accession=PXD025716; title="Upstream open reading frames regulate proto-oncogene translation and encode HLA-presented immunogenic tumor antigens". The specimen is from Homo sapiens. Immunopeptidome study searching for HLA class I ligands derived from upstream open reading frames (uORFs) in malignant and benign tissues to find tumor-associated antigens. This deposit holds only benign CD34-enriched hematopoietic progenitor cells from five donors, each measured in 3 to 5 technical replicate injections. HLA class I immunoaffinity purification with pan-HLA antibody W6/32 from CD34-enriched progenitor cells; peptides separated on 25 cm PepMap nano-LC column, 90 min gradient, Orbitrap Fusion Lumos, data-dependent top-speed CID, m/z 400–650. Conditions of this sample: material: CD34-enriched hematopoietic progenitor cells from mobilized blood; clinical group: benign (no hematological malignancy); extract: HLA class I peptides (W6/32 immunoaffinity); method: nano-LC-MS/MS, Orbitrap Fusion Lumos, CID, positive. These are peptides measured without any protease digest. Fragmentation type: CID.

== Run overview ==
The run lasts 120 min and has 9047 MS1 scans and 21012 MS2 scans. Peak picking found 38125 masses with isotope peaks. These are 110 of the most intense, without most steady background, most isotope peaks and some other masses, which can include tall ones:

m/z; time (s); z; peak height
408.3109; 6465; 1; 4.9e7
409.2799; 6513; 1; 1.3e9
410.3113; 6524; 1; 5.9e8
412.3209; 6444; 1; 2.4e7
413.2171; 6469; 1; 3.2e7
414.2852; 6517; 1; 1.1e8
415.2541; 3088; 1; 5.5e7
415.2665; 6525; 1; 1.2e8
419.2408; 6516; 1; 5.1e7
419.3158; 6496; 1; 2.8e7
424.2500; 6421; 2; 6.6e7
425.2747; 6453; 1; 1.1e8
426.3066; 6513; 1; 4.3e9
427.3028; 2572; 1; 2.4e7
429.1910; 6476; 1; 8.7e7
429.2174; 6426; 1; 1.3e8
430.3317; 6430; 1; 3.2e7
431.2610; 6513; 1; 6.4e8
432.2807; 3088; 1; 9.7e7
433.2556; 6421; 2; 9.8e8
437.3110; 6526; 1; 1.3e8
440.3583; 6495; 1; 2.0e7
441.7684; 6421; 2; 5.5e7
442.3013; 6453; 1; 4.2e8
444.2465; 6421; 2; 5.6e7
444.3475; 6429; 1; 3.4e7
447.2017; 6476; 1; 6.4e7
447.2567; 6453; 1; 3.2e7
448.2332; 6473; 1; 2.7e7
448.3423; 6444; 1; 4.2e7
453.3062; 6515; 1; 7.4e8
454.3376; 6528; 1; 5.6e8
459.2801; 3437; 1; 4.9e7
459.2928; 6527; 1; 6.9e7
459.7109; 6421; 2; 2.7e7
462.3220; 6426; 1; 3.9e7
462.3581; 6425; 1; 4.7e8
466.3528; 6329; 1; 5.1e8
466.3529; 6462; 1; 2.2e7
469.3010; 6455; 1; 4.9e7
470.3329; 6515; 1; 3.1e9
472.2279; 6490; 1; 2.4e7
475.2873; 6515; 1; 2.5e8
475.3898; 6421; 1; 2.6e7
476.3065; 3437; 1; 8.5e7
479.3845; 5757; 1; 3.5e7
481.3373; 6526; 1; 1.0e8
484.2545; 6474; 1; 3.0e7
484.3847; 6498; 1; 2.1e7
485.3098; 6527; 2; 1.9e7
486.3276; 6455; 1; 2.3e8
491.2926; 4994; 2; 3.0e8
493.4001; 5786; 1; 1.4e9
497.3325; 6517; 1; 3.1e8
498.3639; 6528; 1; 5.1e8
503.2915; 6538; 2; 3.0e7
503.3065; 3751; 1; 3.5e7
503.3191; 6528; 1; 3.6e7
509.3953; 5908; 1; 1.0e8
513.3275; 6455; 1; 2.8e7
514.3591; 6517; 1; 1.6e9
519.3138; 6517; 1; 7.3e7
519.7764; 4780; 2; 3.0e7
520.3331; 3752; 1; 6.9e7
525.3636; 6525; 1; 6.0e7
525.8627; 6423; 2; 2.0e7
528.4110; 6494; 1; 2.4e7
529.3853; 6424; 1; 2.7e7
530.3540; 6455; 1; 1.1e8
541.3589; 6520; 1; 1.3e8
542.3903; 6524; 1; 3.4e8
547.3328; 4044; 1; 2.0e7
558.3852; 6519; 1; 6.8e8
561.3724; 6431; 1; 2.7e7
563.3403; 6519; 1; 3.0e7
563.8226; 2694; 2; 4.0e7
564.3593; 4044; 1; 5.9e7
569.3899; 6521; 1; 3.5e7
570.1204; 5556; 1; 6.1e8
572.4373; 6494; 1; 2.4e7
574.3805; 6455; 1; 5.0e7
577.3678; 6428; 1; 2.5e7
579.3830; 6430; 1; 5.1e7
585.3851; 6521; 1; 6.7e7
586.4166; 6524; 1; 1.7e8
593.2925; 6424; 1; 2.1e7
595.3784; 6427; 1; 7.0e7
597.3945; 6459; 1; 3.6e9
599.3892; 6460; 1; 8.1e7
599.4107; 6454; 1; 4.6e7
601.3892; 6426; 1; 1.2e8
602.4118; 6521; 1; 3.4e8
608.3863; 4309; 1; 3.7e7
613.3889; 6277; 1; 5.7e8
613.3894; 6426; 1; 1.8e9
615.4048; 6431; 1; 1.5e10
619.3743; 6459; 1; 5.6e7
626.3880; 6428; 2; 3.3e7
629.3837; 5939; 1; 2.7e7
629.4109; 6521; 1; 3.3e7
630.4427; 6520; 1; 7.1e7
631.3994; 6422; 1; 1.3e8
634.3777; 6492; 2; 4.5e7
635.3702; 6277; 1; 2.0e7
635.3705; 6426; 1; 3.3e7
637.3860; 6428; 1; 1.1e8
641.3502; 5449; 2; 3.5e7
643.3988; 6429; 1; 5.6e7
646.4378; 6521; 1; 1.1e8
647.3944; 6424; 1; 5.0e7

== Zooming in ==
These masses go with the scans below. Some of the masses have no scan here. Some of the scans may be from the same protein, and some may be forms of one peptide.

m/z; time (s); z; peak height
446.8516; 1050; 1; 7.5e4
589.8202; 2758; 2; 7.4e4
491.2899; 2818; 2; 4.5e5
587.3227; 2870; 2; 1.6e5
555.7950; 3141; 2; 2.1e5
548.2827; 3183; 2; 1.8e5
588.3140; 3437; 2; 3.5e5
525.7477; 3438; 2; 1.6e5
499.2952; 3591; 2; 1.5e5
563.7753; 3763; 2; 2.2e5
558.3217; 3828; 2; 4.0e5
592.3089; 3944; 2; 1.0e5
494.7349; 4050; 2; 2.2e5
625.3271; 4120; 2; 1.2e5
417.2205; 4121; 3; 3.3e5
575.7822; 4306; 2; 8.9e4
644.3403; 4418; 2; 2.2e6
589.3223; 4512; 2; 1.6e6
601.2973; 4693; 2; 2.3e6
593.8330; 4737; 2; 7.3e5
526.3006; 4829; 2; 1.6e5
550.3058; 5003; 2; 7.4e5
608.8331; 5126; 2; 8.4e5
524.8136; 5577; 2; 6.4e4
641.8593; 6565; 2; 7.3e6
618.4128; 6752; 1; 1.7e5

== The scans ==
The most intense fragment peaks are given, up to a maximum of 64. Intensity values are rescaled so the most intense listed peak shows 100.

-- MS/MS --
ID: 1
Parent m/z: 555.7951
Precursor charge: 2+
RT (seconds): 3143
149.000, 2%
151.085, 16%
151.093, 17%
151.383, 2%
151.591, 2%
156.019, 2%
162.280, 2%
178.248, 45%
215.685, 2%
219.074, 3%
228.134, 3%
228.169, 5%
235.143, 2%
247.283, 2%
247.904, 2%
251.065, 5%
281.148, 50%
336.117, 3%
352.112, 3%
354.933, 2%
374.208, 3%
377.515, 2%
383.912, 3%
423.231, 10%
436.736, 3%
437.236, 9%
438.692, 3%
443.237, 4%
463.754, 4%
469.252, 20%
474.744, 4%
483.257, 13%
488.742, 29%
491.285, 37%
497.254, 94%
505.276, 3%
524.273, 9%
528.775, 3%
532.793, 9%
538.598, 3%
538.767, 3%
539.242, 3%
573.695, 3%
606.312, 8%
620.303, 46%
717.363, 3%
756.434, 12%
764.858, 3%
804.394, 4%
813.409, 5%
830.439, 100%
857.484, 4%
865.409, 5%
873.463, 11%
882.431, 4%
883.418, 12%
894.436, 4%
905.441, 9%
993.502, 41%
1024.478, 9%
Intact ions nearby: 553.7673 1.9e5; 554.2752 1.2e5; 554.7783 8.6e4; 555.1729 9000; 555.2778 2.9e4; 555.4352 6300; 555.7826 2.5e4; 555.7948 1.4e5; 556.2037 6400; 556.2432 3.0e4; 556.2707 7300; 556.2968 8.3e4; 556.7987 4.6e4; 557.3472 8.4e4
First choice: VKYNDPIYV
Confidence in the match: confident
Explained peaks: b7+ = 830.439, b8++ = 497.254, y2+ = 281.148, b5+ = 620.303, b8+ = 993.502, y4+ = 491.285, b8-NH3++ = 488.742, y7+ = 883.418, y5+ = 606.312, y7-H2O+ = 865.409, b2+ = 228.169, b7-NH3+ = 813.409, b4+ = 505.276, b3-NH3+ = 374.208

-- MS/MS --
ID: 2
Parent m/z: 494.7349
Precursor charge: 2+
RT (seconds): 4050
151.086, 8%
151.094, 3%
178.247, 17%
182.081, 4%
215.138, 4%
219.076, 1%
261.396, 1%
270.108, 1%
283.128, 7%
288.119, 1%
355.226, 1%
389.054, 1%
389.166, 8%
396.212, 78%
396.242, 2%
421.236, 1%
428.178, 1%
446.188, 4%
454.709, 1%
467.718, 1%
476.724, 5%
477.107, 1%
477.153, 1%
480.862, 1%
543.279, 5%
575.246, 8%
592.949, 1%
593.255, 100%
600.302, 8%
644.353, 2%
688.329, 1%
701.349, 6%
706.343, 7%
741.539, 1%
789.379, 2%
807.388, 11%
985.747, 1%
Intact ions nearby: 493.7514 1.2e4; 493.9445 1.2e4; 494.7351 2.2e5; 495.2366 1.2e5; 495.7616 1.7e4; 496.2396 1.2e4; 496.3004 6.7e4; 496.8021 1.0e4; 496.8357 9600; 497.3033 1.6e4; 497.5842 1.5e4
First choice: ASETGFLTY
Confidence in the match: confident
Explained peaks: b6+ = 593.255, y3+ = 396.212, b8+ = 807.388, y5+ = 600.302, b4+ = 389.166, b6-H2O+ = 575.246, y2+ = 283.128, b7+ = 706.343, y6+ = 701.349, y4+ = 543.279, b5+ = 446.188, y1+ = 182.081, int LT = 215.138, b8-H2O+ = 789.379, b3+ = 288.119, b5-H2O+ = 428.178, b3-H2O+ = 270.108, b7-H2O+ = 688.329

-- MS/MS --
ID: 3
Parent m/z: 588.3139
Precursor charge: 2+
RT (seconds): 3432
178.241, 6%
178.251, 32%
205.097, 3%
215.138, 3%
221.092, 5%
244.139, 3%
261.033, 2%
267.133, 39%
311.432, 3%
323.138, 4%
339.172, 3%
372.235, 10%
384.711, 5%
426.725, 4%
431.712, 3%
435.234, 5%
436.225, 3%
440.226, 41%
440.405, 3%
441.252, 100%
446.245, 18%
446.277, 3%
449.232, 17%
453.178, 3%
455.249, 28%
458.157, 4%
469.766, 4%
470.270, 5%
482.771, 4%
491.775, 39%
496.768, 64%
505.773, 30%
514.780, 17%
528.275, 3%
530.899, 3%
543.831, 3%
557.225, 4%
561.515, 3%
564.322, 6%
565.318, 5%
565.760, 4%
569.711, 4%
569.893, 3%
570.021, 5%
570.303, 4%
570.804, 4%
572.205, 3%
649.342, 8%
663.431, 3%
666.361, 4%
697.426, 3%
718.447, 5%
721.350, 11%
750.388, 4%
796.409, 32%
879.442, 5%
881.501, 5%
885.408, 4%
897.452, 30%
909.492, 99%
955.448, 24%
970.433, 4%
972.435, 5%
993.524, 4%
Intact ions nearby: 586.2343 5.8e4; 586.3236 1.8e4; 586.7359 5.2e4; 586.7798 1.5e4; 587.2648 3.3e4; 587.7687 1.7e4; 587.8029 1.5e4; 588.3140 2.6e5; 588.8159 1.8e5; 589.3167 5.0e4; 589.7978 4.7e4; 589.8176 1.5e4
First choice: RSKGYGFITF
Confidence in the match: confident
Explained peaks: b8+ = 909.492, b9-H2O++ = 496.768, y2+ = 267.133, b7+ = 796.409, b9++ = 505.773, b8++ = 455.249, b8-H2O++ = 446.245, b3+ = 372.235, b6+ = 649.342, int GY = 221.092, a8+ = 881.501, int IT = 215.138, b2+ = 244.139, int GF = 205.097

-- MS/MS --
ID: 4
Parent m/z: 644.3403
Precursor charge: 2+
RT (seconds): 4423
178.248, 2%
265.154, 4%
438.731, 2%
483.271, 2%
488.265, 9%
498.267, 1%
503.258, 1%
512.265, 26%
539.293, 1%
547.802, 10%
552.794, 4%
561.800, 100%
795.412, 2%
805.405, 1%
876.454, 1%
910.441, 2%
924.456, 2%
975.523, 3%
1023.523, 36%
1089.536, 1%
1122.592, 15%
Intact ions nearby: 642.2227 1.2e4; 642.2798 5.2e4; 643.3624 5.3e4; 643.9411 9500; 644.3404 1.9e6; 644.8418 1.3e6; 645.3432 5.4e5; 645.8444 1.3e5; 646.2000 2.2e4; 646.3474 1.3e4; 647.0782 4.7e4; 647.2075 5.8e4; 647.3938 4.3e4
First choice: VVFHPSQDLVF
Confidence in the match: confident
Explained peaks: b10++ = 561.800, b9+ = 1023.523, b9++ = 512.265, b10+ = 1122.592, b10-H2O++ = 552.794, y2+ = 265.154, b8+ = 910.441, b7+ = 795.412, y8-H2O+ = 924.456, b4+ = 483.271, y9+ = 1089.536, y7+ = 805.405, b9-H2O++ = 503.258

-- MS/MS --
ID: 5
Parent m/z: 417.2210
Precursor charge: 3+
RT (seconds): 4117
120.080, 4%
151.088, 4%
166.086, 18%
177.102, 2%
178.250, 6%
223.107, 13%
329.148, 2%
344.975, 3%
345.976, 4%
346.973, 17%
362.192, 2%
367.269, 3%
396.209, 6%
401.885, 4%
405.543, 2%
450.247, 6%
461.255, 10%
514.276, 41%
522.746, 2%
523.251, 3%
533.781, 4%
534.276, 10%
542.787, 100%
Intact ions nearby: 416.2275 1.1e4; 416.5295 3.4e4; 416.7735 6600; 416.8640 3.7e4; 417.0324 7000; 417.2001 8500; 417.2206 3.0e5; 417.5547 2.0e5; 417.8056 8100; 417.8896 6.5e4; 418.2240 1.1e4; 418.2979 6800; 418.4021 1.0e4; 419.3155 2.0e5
First choice: RTFHFPLQGF
Confidence in the match: probable
Explained peaks: b9++ = 542.787, b8++ = 514.276, y1+ = 166.086, y2+ = 223.107, b9-NH3++ = 534.276, b7++ = 450.247, immonium F = 120.080, b9-H2O++ = 533.781

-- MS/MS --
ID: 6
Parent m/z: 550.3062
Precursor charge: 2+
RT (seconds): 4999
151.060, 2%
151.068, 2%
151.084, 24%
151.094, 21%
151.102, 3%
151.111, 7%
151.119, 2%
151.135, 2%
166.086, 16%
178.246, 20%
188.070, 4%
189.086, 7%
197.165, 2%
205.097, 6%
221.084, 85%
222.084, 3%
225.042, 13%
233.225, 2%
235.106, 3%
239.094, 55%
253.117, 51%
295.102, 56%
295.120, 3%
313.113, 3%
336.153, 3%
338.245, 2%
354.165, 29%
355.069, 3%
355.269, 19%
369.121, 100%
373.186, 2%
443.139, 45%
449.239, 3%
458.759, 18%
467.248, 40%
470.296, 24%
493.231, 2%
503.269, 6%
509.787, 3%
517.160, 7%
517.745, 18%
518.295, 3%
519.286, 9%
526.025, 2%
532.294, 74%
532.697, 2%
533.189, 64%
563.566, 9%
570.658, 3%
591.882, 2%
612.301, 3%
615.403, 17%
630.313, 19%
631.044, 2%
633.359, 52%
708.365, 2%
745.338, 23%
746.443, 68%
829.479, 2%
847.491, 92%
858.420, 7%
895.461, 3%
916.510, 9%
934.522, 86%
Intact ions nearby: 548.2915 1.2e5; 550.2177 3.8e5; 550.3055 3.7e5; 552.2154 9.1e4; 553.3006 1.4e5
First choice: KILDYLTSF
Confidence in the match: confident
Explained peaks: b7+ = 847.491, b8+ = 934.522, b6+ = 746.443, b5+ = 633.359, y2+ = 253.117, y4+ = 467.248, y3+ = 354.165, b4+ = 470.296, y6+ = 745.338, b3+ = 355.269, y5+ = 630.313, b8-H2O++ = 458.759, y1+ = 166.086, b8-H2O+ = 916.510, y7+ = 858.420, int TS = 189.086, y4-H2O+ = 449.239, y3-H2O+ = 336.153, y5-H2O+ = 612.301, y2-H2O+ = 235.106, b7-H2O+ = 829.479, int DYLT = 493.231, b3-NH3+ = 338.245

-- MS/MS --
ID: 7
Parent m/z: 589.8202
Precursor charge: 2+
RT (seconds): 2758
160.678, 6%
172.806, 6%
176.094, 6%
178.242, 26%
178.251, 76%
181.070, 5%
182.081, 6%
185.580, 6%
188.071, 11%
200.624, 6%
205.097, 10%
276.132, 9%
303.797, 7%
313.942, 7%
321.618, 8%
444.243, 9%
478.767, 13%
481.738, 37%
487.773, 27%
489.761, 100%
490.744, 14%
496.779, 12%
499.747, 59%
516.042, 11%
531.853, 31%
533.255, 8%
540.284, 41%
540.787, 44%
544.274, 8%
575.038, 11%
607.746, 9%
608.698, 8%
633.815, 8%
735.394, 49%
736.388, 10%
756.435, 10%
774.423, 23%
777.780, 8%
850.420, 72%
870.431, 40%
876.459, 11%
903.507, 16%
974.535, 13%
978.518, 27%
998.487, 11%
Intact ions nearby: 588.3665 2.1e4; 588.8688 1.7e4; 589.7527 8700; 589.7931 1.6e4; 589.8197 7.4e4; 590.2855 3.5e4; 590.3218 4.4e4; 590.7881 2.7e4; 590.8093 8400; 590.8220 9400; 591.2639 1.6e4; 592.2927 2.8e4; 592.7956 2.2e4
First choice: VTKDGRVFAW
Confidence in the match: confident
Explained peaks: y8++ = 489.761, y7+ = 850.420, y6+ = 735.394, y9++ M+1 = 540.787, y9++ = 540.284, y8+ = 978.518, b9++ = 487.773, b8+ = 903.507, b9-H2O++ = 478.767, b9+ = 974.535, y1+ = 205.097, b7+ = 756.435, b4+ = 444.243, y2+ = 276.132

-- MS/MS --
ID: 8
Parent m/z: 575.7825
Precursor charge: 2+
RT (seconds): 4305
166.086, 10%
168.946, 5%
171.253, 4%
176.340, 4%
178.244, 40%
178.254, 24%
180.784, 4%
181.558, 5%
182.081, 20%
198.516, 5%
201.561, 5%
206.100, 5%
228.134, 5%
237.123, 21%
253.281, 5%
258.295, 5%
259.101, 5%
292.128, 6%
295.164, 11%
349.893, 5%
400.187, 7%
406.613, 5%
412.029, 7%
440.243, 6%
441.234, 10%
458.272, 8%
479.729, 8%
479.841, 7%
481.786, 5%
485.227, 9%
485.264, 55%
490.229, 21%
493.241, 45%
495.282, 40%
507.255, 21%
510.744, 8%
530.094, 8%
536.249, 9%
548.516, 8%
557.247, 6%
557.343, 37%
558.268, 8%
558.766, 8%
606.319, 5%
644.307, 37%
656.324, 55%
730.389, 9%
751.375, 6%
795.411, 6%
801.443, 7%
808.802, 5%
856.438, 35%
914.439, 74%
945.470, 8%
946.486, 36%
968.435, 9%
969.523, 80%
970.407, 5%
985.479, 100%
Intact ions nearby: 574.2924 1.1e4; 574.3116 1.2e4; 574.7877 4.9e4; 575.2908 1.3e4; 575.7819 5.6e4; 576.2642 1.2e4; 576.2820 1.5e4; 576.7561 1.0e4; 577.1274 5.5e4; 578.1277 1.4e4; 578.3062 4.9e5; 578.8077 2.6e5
First choice: KTYNPFYAF
Confidence in the match: confident
Explained peaks: b8+ = 985.479, b7+ = 914.439, b8++ = 493.241, y5+ = 644.307, y2+ = 237.123, b4+ = 507.255, b4-NH3+ = 490.229, y1+ = 166.086, y3+ = 400.187, b6+ = 751.375
Likely co-fragmented peptide: PTEISQSLLY, 2+, precursor 575.80. Ions: y1+ = 182.081, y2+ = 295.164, b4+ = 441.234, y4+ = 495.282, b6+ = 656.324, b8+ = 856.438, b9+ = 969.523

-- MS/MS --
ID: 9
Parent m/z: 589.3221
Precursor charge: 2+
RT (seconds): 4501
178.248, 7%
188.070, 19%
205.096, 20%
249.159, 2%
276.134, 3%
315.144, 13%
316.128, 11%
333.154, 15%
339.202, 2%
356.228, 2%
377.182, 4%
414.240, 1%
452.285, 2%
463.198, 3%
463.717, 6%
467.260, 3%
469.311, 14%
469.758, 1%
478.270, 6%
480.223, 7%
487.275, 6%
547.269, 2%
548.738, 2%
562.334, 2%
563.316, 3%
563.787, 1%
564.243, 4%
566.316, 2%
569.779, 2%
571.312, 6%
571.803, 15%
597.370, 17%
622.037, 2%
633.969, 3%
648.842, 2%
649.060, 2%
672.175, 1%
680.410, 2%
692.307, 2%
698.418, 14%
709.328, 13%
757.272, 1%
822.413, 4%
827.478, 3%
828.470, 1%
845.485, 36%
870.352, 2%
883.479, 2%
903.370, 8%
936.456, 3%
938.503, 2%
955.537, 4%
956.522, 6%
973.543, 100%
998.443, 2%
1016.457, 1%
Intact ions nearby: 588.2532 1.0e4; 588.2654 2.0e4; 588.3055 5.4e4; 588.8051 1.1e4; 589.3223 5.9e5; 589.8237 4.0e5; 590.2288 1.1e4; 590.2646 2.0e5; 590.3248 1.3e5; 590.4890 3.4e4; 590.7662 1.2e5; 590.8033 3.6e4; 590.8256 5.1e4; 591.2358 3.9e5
First choice: KLNLQTFQW
Confidence in the match: confident
Explained peaks: b8+ = 973.543, b7+ = 845.485, y1+ = 205.096, b5+ = 597.370, y2+ = 333.154, b6+ = 698.418, b4+ = 469.311, y5+ = 709.328, y2-H2O+ = 315.144, y2-NH3+ = 316.128, y3+ = 480.223, b8-H2O++ = 478.270, b8++ = 487.275, b8-NH3+ = 956.522, y6+ = 822.413, b8-H2O+ = 955.537, y4-NH3+ = 564.243, int QTF = 377.182, int FQ = 276.134, y3-NH3+ = 463.198, y7+ = 936.456, b7-H2O+ = 827.478, b4-NH3+ = 452.285, b3+ = 356.228, b3-NH3+ = 339.202, y5-NH3+ = 692.307, b6-H2O+ = 680.410, b7-H2O++ = 414.240

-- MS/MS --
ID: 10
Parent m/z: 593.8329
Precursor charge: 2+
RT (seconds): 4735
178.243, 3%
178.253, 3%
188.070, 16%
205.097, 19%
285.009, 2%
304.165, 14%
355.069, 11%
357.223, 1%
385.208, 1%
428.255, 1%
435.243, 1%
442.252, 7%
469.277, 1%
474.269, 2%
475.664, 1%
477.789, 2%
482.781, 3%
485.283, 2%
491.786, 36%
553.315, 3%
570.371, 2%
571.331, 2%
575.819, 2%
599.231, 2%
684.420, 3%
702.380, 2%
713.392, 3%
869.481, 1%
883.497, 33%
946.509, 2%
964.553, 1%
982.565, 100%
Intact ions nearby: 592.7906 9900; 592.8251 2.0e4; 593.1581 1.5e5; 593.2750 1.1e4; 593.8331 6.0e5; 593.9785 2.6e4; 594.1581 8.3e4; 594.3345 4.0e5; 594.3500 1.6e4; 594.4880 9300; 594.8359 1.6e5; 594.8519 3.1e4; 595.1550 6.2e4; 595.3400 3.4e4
First choice: RSIQLDGLVW
Confidence in the match: confident
Explained peaks: b9+ = 982.565, b9++ = 491.786, b8+ = 883.497, y1+ = 205.097, y2+ = 304.165, b8++ = 442.252, b9-H2O++ = 482.781, b6+ = 713.392, b4+ = 485.283, y4+ = 474.269, y6+ = 702.380, b3+ = 357.223, int DGLV = 385.208, b9-H2O+ = 964.553

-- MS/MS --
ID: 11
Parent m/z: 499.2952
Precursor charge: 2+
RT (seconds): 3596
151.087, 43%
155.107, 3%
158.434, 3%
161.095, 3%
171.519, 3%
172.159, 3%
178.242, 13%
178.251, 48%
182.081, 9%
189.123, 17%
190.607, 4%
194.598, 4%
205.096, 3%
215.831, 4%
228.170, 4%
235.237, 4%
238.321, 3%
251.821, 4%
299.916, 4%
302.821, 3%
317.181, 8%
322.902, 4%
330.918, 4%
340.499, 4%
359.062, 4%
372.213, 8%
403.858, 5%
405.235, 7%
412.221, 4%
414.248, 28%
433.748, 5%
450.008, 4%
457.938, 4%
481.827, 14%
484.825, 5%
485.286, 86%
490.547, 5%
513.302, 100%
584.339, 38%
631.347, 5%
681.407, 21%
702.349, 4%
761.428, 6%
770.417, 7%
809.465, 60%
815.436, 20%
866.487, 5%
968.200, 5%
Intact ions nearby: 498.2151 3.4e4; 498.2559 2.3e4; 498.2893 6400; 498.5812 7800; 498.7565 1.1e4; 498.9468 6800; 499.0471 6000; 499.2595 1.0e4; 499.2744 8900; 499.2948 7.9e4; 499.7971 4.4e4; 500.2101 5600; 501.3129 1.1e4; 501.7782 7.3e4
First choice: KVWAPVQGL
Confidence in the match: confident
Explained peaks: y5+ = 513.302, b4+ = 485.286, b7+ = 809.465, y6+ = 584.339, b3+ = 414.248, b6+ = 681.407, y2+ = 189.123, y3+ = 317.181, b7++ = 405.235, y7+ = 770.417, b8++ = 433.748, b8+ = 866.487, b2+ = 228.170

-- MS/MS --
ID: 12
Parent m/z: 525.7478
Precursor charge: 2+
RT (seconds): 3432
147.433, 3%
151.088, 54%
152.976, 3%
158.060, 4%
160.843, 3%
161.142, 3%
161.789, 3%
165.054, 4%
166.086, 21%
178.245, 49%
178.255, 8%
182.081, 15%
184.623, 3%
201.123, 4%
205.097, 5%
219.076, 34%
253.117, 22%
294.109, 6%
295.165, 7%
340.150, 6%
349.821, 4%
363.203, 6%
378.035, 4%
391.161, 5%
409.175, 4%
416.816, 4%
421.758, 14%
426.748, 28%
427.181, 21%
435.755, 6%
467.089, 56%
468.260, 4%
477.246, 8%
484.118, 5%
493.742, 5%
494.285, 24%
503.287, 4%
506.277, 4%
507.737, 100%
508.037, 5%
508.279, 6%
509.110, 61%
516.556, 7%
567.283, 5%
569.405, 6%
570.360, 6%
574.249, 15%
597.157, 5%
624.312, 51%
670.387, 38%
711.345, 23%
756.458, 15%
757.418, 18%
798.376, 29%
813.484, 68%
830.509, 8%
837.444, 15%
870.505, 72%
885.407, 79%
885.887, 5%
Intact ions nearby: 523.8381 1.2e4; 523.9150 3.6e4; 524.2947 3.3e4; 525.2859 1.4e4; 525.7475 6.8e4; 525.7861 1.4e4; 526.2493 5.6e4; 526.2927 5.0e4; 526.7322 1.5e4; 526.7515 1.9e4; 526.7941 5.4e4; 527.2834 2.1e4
First choice: KSFNFSSSF
Confidence in the match: confident
Explained peaks: b8+ = 885.407, b5+ = 624.312, b7+ = 798.376, b6+ = 711.345, y2+ = 253.117, y1+ = 166.086, y4+ = 427.181, y5+ = 574.249, b4+ = 477.246, y3+ = 340.150, b3+ = 363.203, y4-H2O+ = 409.175
Likely co-fragmented peptide: LTDRLASLY, 2+, precursor 526.29. Ions: y1+ = 182.081, y2+ = 295.165, b6+ = 670.387, b7+ = 757.418, y7+ = 837.444, b8+ = 870.505

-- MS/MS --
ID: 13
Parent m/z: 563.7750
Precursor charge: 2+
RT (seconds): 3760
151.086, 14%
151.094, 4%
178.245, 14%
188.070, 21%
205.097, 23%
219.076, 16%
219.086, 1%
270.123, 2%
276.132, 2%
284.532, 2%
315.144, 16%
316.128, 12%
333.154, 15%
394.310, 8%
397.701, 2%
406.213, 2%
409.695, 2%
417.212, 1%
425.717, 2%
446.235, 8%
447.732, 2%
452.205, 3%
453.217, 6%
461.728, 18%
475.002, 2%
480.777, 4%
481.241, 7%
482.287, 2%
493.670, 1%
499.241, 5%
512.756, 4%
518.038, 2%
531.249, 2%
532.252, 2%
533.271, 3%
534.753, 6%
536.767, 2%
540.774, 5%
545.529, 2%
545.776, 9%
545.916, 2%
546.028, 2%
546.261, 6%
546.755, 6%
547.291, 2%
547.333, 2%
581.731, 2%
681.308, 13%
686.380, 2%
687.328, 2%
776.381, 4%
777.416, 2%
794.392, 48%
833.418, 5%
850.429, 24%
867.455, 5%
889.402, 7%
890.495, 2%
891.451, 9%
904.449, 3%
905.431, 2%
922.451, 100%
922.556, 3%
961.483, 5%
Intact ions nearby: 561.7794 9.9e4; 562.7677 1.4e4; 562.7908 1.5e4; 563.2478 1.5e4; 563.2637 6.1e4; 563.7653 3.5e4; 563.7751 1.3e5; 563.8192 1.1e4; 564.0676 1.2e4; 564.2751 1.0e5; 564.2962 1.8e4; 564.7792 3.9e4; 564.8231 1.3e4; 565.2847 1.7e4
First choice: GAWHTQIQW
Confidence in the match: confident
Explained peaks: b8+ = 922.451, b7+ = 794.392, y1+ = 205.097, b8++ = 461.728, b3+ = 315.144, y2+ = 333.154, b6+ = 681.308, y2-NH3+ = 316.128, y3+ = 446.235, b8-NH3++ = 453.217, b7-H2O+ = 776.381, b4+ = 452.205, b8-NH3+ = 905.431, b7++ = 397.701

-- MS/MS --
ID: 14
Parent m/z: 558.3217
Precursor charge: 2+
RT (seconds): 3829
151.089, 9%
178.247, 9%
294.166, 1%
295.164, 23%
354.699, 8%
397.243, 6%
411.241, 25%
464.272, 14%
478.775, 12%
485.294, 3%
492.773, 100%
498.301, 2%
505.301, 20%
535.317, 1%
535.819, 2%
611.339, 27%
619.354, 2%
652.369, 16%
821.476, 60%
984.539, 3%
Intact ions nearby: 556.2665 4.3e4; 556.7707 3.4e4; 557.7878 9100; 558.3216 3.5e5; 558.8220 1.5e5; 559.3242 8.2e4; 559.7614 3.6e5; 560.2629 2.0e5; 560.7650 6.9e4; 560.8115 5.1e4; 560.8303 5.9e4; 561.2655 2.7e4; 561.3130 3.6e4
First choice: HRAVFPIYL
Confidence in the match: confident
Explained peaks: b8++ = 492.773, b7+ = 821.476, b5+ = 611.339, b7++ = 411.241, y2+ = 295.164, y4+ = 505.301, y5+ = 652.369, b4+ = 464.272, b6++ = 354.699, b8+ = 984.539, b2+ = 294.166

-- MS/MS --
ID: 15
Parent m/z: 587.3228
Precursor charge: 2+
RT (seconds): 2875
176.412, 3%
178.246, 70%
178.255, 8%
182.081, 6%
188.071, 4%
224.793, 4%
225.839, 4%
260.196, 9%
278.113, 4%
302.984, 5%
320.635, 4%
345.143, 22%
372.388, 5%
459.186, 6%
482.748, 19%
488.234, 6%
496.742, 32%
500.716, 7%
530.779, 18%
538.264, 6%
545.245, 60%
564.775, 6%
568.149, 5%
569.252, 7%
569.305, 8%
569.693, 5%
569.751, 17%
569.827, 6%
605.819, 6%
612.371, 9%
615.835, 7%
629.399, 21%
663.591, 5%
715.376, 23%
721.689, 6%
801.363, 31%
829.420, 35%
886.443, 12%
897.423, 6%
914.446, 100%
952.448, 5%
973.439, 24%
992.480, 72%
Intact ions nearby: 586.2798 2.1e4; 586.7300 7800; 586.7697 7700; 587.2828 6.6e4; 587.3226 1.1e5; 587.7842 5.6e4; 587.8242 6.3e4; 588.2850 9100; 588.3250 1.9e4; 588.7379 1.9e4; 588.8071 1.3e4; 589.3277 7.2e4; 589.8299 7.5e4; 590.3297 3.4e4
First choice: RSWDQQIKL
Confidence in the match: probable
Explained peaks: b7+ = 914.446, b4+ = 545.245, b6+ = 801.363, y5+ = 629.399, y5-NH3+ = 612.371, y2+ = 260.196, b7-NH3+ = 897.423
Likely co-fragmented peptide: VTEKAWNYY, 2+, precursor 587.28. Ions: y1+ = 182.081, y2+ = 345.143, y3+ = 459.186, b6+ = 715.376, b7+ = 829.420, y7+ = 973.439, b8+ = 992.480

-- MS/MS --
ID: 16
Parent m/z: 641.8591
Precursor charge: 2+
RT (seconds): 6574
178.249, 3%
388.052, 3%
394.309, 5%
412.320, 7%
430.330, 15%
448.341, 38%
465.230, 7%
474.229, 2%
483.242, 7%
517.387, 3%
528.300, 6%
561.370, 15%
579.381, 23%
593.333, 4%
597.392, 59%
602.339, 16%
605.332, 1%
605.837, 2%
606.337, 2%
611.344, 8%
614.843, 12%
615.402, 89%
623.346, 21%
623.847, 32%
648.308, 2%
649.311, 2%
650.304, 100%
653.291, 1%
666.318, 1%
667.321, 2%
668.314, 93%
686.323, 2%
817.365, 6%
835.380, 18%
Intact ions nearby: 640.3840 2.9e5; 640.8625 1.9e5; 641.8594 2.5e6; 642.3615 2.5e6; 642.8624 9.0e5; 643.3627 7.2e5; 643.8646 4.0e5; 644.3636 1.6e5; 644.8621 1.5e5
First choice: no confident match

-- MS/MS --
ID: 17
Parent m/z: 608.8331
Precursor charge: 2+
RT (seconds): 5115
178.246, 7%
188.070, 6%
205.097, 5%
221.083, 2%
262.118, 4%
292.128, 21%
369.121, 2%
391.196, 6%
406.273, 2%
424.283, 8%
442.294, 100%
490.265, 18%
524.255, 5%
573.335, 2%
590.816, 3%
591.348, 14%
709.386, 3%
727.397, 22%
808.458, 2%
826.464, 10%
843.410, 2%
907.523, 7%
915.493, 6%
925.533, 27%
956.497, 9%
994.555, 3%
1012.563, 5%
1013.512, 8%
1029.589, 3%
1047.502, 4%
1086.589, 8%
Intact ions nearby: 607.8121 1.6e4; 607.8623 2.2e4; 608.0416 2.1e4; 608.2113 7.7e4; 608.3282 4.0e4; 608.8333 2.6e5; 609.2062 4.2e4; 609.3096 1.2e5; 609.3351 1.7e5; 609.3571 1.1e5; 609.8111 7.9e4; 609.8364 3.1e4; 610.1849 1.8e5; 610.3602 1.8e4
First choice: TTVPNTIVVSW
Confidence in the match: confident
Explained peaks: b9+ = 925.533, b7+ = 727.397, y2+ = 292.128, y4+ = 490.265, b8+ = 826.464, b9-H2O+ = 907.523, y3+ = 391.196, y8+ = 915.493, y1+ = 205.097, b10+ = 1012.563, b7-H2O+ = 709.386, b10-H2O+ = 994.555, b8-H2O+ = 808.458
Likely co-fragmented peptide: AVFGHPFSLGW, 2+, precursor 609.31. Ions: y2+ = 262.118, b8+ = 843.410, b9+ = 956.497, b10+ = 1013.512, y9+ = 1047.502

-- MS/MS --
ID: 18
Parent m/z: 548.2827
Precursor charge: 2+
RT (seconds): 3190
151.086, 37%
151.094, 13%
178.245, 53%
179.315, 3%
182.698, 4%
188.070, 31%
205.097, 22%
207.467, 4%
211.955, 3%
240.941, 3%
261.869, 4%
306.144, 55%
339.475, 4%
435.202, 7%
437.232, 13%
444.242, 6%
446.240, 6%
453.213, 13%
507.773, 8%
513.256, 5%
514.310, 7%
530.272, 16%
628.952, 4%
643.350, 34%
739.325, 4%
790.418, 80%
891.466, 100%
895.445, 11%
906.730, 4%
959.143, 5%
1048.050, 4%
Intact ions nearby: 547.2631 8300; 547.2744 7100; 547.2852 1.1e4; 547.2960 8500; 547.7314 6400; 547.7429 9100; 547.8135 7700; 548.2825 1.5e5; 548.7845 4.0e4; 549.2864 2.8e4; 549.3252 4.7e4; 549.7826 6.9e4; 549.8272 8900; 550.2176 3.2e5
First choice: TVRNATFTW
Confidence in the match: confident
Explained peaks: b8+ = 891.466, b7+ = 790.418, y2+ = 306.144, b6+ = 643.350, y1+ = 205.097, b8-H2O++ = 437.232, y3+ = 453.213, y7+ = 895.445, y3-H2O+ = 435.202, b8++ = 446.240

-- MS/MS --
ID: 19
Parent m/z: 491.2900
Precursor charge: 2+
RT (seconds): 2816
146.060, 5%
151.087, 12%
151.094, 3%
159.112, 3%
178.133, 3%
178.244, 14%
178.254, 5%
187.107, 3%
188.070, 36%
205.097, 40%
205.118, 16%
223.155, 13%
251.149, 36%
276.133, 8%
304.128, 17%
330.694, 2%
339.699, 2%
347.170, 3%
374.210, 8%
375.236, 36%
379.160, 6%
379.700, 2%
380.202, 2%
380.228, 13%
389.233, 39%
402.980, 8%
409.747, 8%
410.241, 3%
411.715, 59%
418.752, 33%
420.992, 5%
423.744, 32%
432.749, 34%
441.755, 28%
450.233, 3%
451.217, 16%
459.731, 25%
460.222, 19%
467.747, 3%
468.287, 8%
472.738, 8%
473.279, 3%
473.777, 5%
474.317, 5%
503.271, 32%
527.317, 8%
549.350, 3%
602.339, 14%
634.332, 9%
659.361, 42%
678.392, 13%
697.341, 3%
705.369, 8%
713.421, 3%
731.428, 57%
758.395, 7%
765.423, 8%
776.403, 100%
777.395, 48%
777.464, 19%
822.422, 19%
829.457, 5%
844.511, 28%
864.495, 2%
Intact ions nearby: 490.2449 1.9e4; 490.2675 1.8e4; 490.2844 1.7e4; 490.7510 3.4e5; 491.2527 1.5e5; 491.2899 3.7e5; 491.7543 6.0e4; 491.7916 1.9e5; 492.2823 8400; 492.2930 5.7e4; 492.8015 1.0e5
First choice: HLKLGEVSV
Confidence in the match: confident
Explained peaks: y7+ = 731.428, b7++ = 389.233, b2+ = 251.149, b8++ = 432.749, b8-H2O++ = 423.744, y8+ = 844.511, b7+ = 777.464, y2+ = 205.118, b6+ = 678.392, b7-H2O++ = 380.228, a2+ = 223.155, b4-H2O+ = 474.317, y7-H2O+ = 713.421, b5+ = 549.350, y2-H2O+ = 187.107, b6-H2O++ = 330.694, b6++ = 339.699, b8+ = 864.495

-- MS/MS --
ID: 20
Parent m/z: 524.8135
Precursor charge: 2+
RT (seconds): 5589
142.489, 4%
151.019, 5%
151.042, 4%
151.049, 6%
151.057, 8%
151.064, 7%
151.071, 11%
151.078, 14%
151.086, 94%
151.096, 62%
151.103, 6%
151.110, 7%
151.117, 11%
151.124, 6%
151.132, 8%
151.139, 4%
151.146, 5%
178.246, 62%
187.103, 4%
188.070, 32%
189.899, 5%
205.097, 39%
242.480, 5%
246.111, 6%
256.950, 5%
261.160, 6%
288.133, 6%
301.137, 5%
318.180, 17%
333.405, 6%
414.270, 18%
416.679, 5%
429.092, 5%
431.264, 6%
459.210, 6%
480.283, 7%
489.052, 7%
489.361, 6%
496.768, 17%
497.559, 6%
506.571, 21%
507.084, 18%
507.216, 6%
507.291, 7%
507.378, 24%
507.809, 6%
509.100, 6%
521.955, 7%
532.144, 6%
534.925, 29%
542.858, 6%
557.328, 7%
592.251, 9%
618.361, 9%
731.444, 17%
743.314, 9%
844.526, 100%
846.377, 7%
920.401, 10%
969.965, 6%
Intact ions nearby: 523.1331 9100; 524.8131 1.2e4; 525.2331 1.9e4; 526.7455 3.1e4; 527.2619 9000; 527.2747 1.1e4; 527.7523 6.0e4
First choice: KTALGFLLW
Confidence in the match: confident
Explained peaks: b8+ = 844.526, y1+ = 205.097, b4+ = 414.270, y2+ = 318.180, b7+ = 731.444, b6+ = 618.361, y3+ = 431.264

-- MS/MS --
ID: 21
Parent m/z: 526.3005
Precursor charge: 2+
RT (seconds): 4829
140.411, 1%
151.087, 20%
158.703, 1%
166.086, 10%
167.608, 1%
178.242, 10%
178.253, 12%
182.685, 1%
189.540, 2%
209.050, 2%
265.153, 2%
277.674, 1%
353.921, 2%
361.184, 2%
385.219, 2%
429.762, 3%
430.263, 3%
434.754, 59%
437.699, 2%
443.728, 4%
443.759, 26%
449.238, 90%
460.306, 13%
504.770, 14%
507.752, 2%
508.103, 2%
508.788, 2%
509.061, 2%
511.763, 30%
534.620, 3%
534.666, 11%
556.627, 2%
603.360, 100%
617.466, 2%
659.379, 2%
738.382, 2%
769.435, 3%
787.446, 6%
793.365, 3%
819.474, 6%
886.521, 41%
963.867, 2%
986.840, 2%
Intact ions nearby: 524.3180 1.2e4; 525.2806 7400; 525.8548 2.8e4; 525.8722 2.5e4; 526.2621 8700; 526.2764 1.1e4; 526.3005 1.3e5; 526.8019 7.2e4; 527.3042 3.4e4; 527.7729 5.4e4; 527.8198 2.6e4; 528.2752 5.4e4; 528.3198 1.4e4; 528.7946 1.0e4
First choice: RLFSVPSVF
Confidence in the match: probable
Explained peaks: b5+ = 603.360, y4+ = 449.238, b8-H2O++ = 434.754, b8++ = 443.759, y1+ = 166.086, b7+ = 787.446, b7-H2O+ = 769.435, y2+ = 265.153, b7-H2O++ = 385.219

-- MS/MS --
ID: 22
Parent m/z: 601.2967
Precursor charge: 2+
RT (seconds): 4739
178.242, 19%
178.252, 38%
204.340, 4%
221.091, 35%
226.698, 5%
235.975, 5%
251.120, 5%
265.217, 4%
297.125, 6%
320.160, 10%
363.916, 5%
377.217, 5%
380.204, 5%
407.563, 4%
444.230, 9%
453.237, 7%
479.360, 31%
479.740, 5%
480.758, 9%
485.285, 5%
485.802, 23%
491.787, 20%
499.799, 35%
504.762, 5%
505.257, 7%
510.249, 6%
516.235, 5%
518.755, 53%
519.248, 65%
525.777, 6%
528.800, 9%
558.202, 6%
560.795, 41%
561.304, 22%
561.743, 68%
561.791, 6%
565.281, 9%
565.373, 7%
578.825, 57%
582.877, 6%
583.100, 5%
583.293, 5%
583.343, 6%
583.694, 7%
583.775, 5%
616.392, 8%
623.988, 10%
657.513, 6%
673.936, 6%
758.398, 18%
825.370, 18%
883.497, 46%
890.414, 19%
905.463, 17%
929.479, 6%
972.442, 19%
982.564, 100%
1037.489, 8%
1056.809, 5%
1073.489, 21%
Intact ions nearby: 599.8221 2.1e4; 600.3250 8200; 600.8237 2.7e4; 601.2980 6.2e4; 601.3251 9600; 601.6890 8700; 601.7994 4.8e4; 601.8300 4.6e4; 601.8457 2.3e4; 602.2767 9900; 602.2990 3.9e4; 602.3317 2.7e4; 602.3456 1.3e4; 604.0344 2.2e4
First choice: KTFPFHFMF
Confidence in the match: confident
Explained peaks: b8++ = 518.755, y8+ = 1073.489, y7+ = 972.442, y6+ = 825.370, b6+ = 758.398, b7+ = 905.463, b7-H2O++ = 444.230, b7++ = 453.237, y2+ = 297.125, b3+ = 377.217

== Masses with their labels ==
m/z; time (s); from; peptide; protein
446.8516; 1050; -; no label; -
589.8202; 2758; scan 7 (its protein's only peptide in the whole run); VTKDGRVFAW; RCC1 (rests on one peptide)
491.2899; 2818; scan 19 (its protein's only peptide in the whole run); HLKLGEVSV; NASP (rests on one peptide)
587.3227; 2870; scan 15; RSWDQQIKL; SLBP
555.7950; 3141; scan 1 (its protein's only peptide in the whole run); VKYNDPIYV; AP2B1 (or a close relative) (rests on one peptide)
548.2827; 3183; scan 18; TVRNATFTW; ABCC1
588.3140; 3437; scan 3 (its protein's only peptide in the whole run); RSKGYGFITF; RBM39 (or a close relative) (rests on one peptide)
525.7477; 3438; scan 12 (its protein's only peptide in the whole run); KSFNFSSSF; ZNF491 (rests on one peptide)
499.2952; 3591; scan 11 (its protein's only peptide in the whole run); KVWAPVQGL; ZNF35 (rests on one peptide)
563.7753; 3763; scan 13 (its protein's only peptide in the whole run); GAWHTQIQW; COG7 (rests on one peptide)
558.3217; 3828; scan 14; HRAVFPIYL; WASHC4
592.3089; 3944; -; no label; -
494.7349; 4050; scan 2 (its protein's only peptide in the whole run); ASETGFLTY; WDR46 (rests on one peptide)
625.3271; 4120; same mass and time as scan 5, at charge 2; RTFHFPLQGF; REXO5
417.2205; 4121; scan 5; RTFHFPLQGF; REXO5
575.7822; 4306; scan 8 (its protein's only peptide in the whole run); KTYNPFYAF; NOM1 (rests on one peptide)
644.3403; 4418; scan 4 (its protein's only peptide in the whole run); VVFHPSQDLVF; PRPF19 (rests on one peptide)
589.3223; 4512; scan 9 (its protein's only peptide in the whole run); KLNLQTFQW; KLHDC10 (rests on one peptide)
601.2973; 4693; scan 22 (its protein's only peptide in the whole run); KTFPFHFMF; GUCY1A1 (rests on one peptide)
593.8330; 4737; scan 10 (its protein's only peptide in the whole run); RSIQLDGLVW; EEF1D (rests on one peptide)
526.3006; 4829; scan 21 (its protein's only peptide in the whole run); RLFSVPSVF; CTU2 (rests on one peptide)
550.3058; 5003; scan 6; KILDYLTSF; REXO5
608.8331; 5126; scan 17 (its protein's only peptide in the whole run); TTVPNTIVVSW; PIAS1 (rests on one peptide)
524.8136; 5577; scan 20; KTALGFLLW; ABCC1
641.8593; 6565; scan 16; no label; -
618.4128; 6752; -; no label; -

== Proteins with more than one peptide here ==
- Scans 5 and 6: 2 peptides of RNA exonuclease 5 (REXO5, Q96IC2). These scans cover residues 198-207 and 267-275 of its 774 residues.
- Scans 18 and 20: 2 peptides of Multidrug resistance-associated protein 1 (ABCC1, P33527). These scans cover residues 74-82 and 645-653 of its 1531 residues.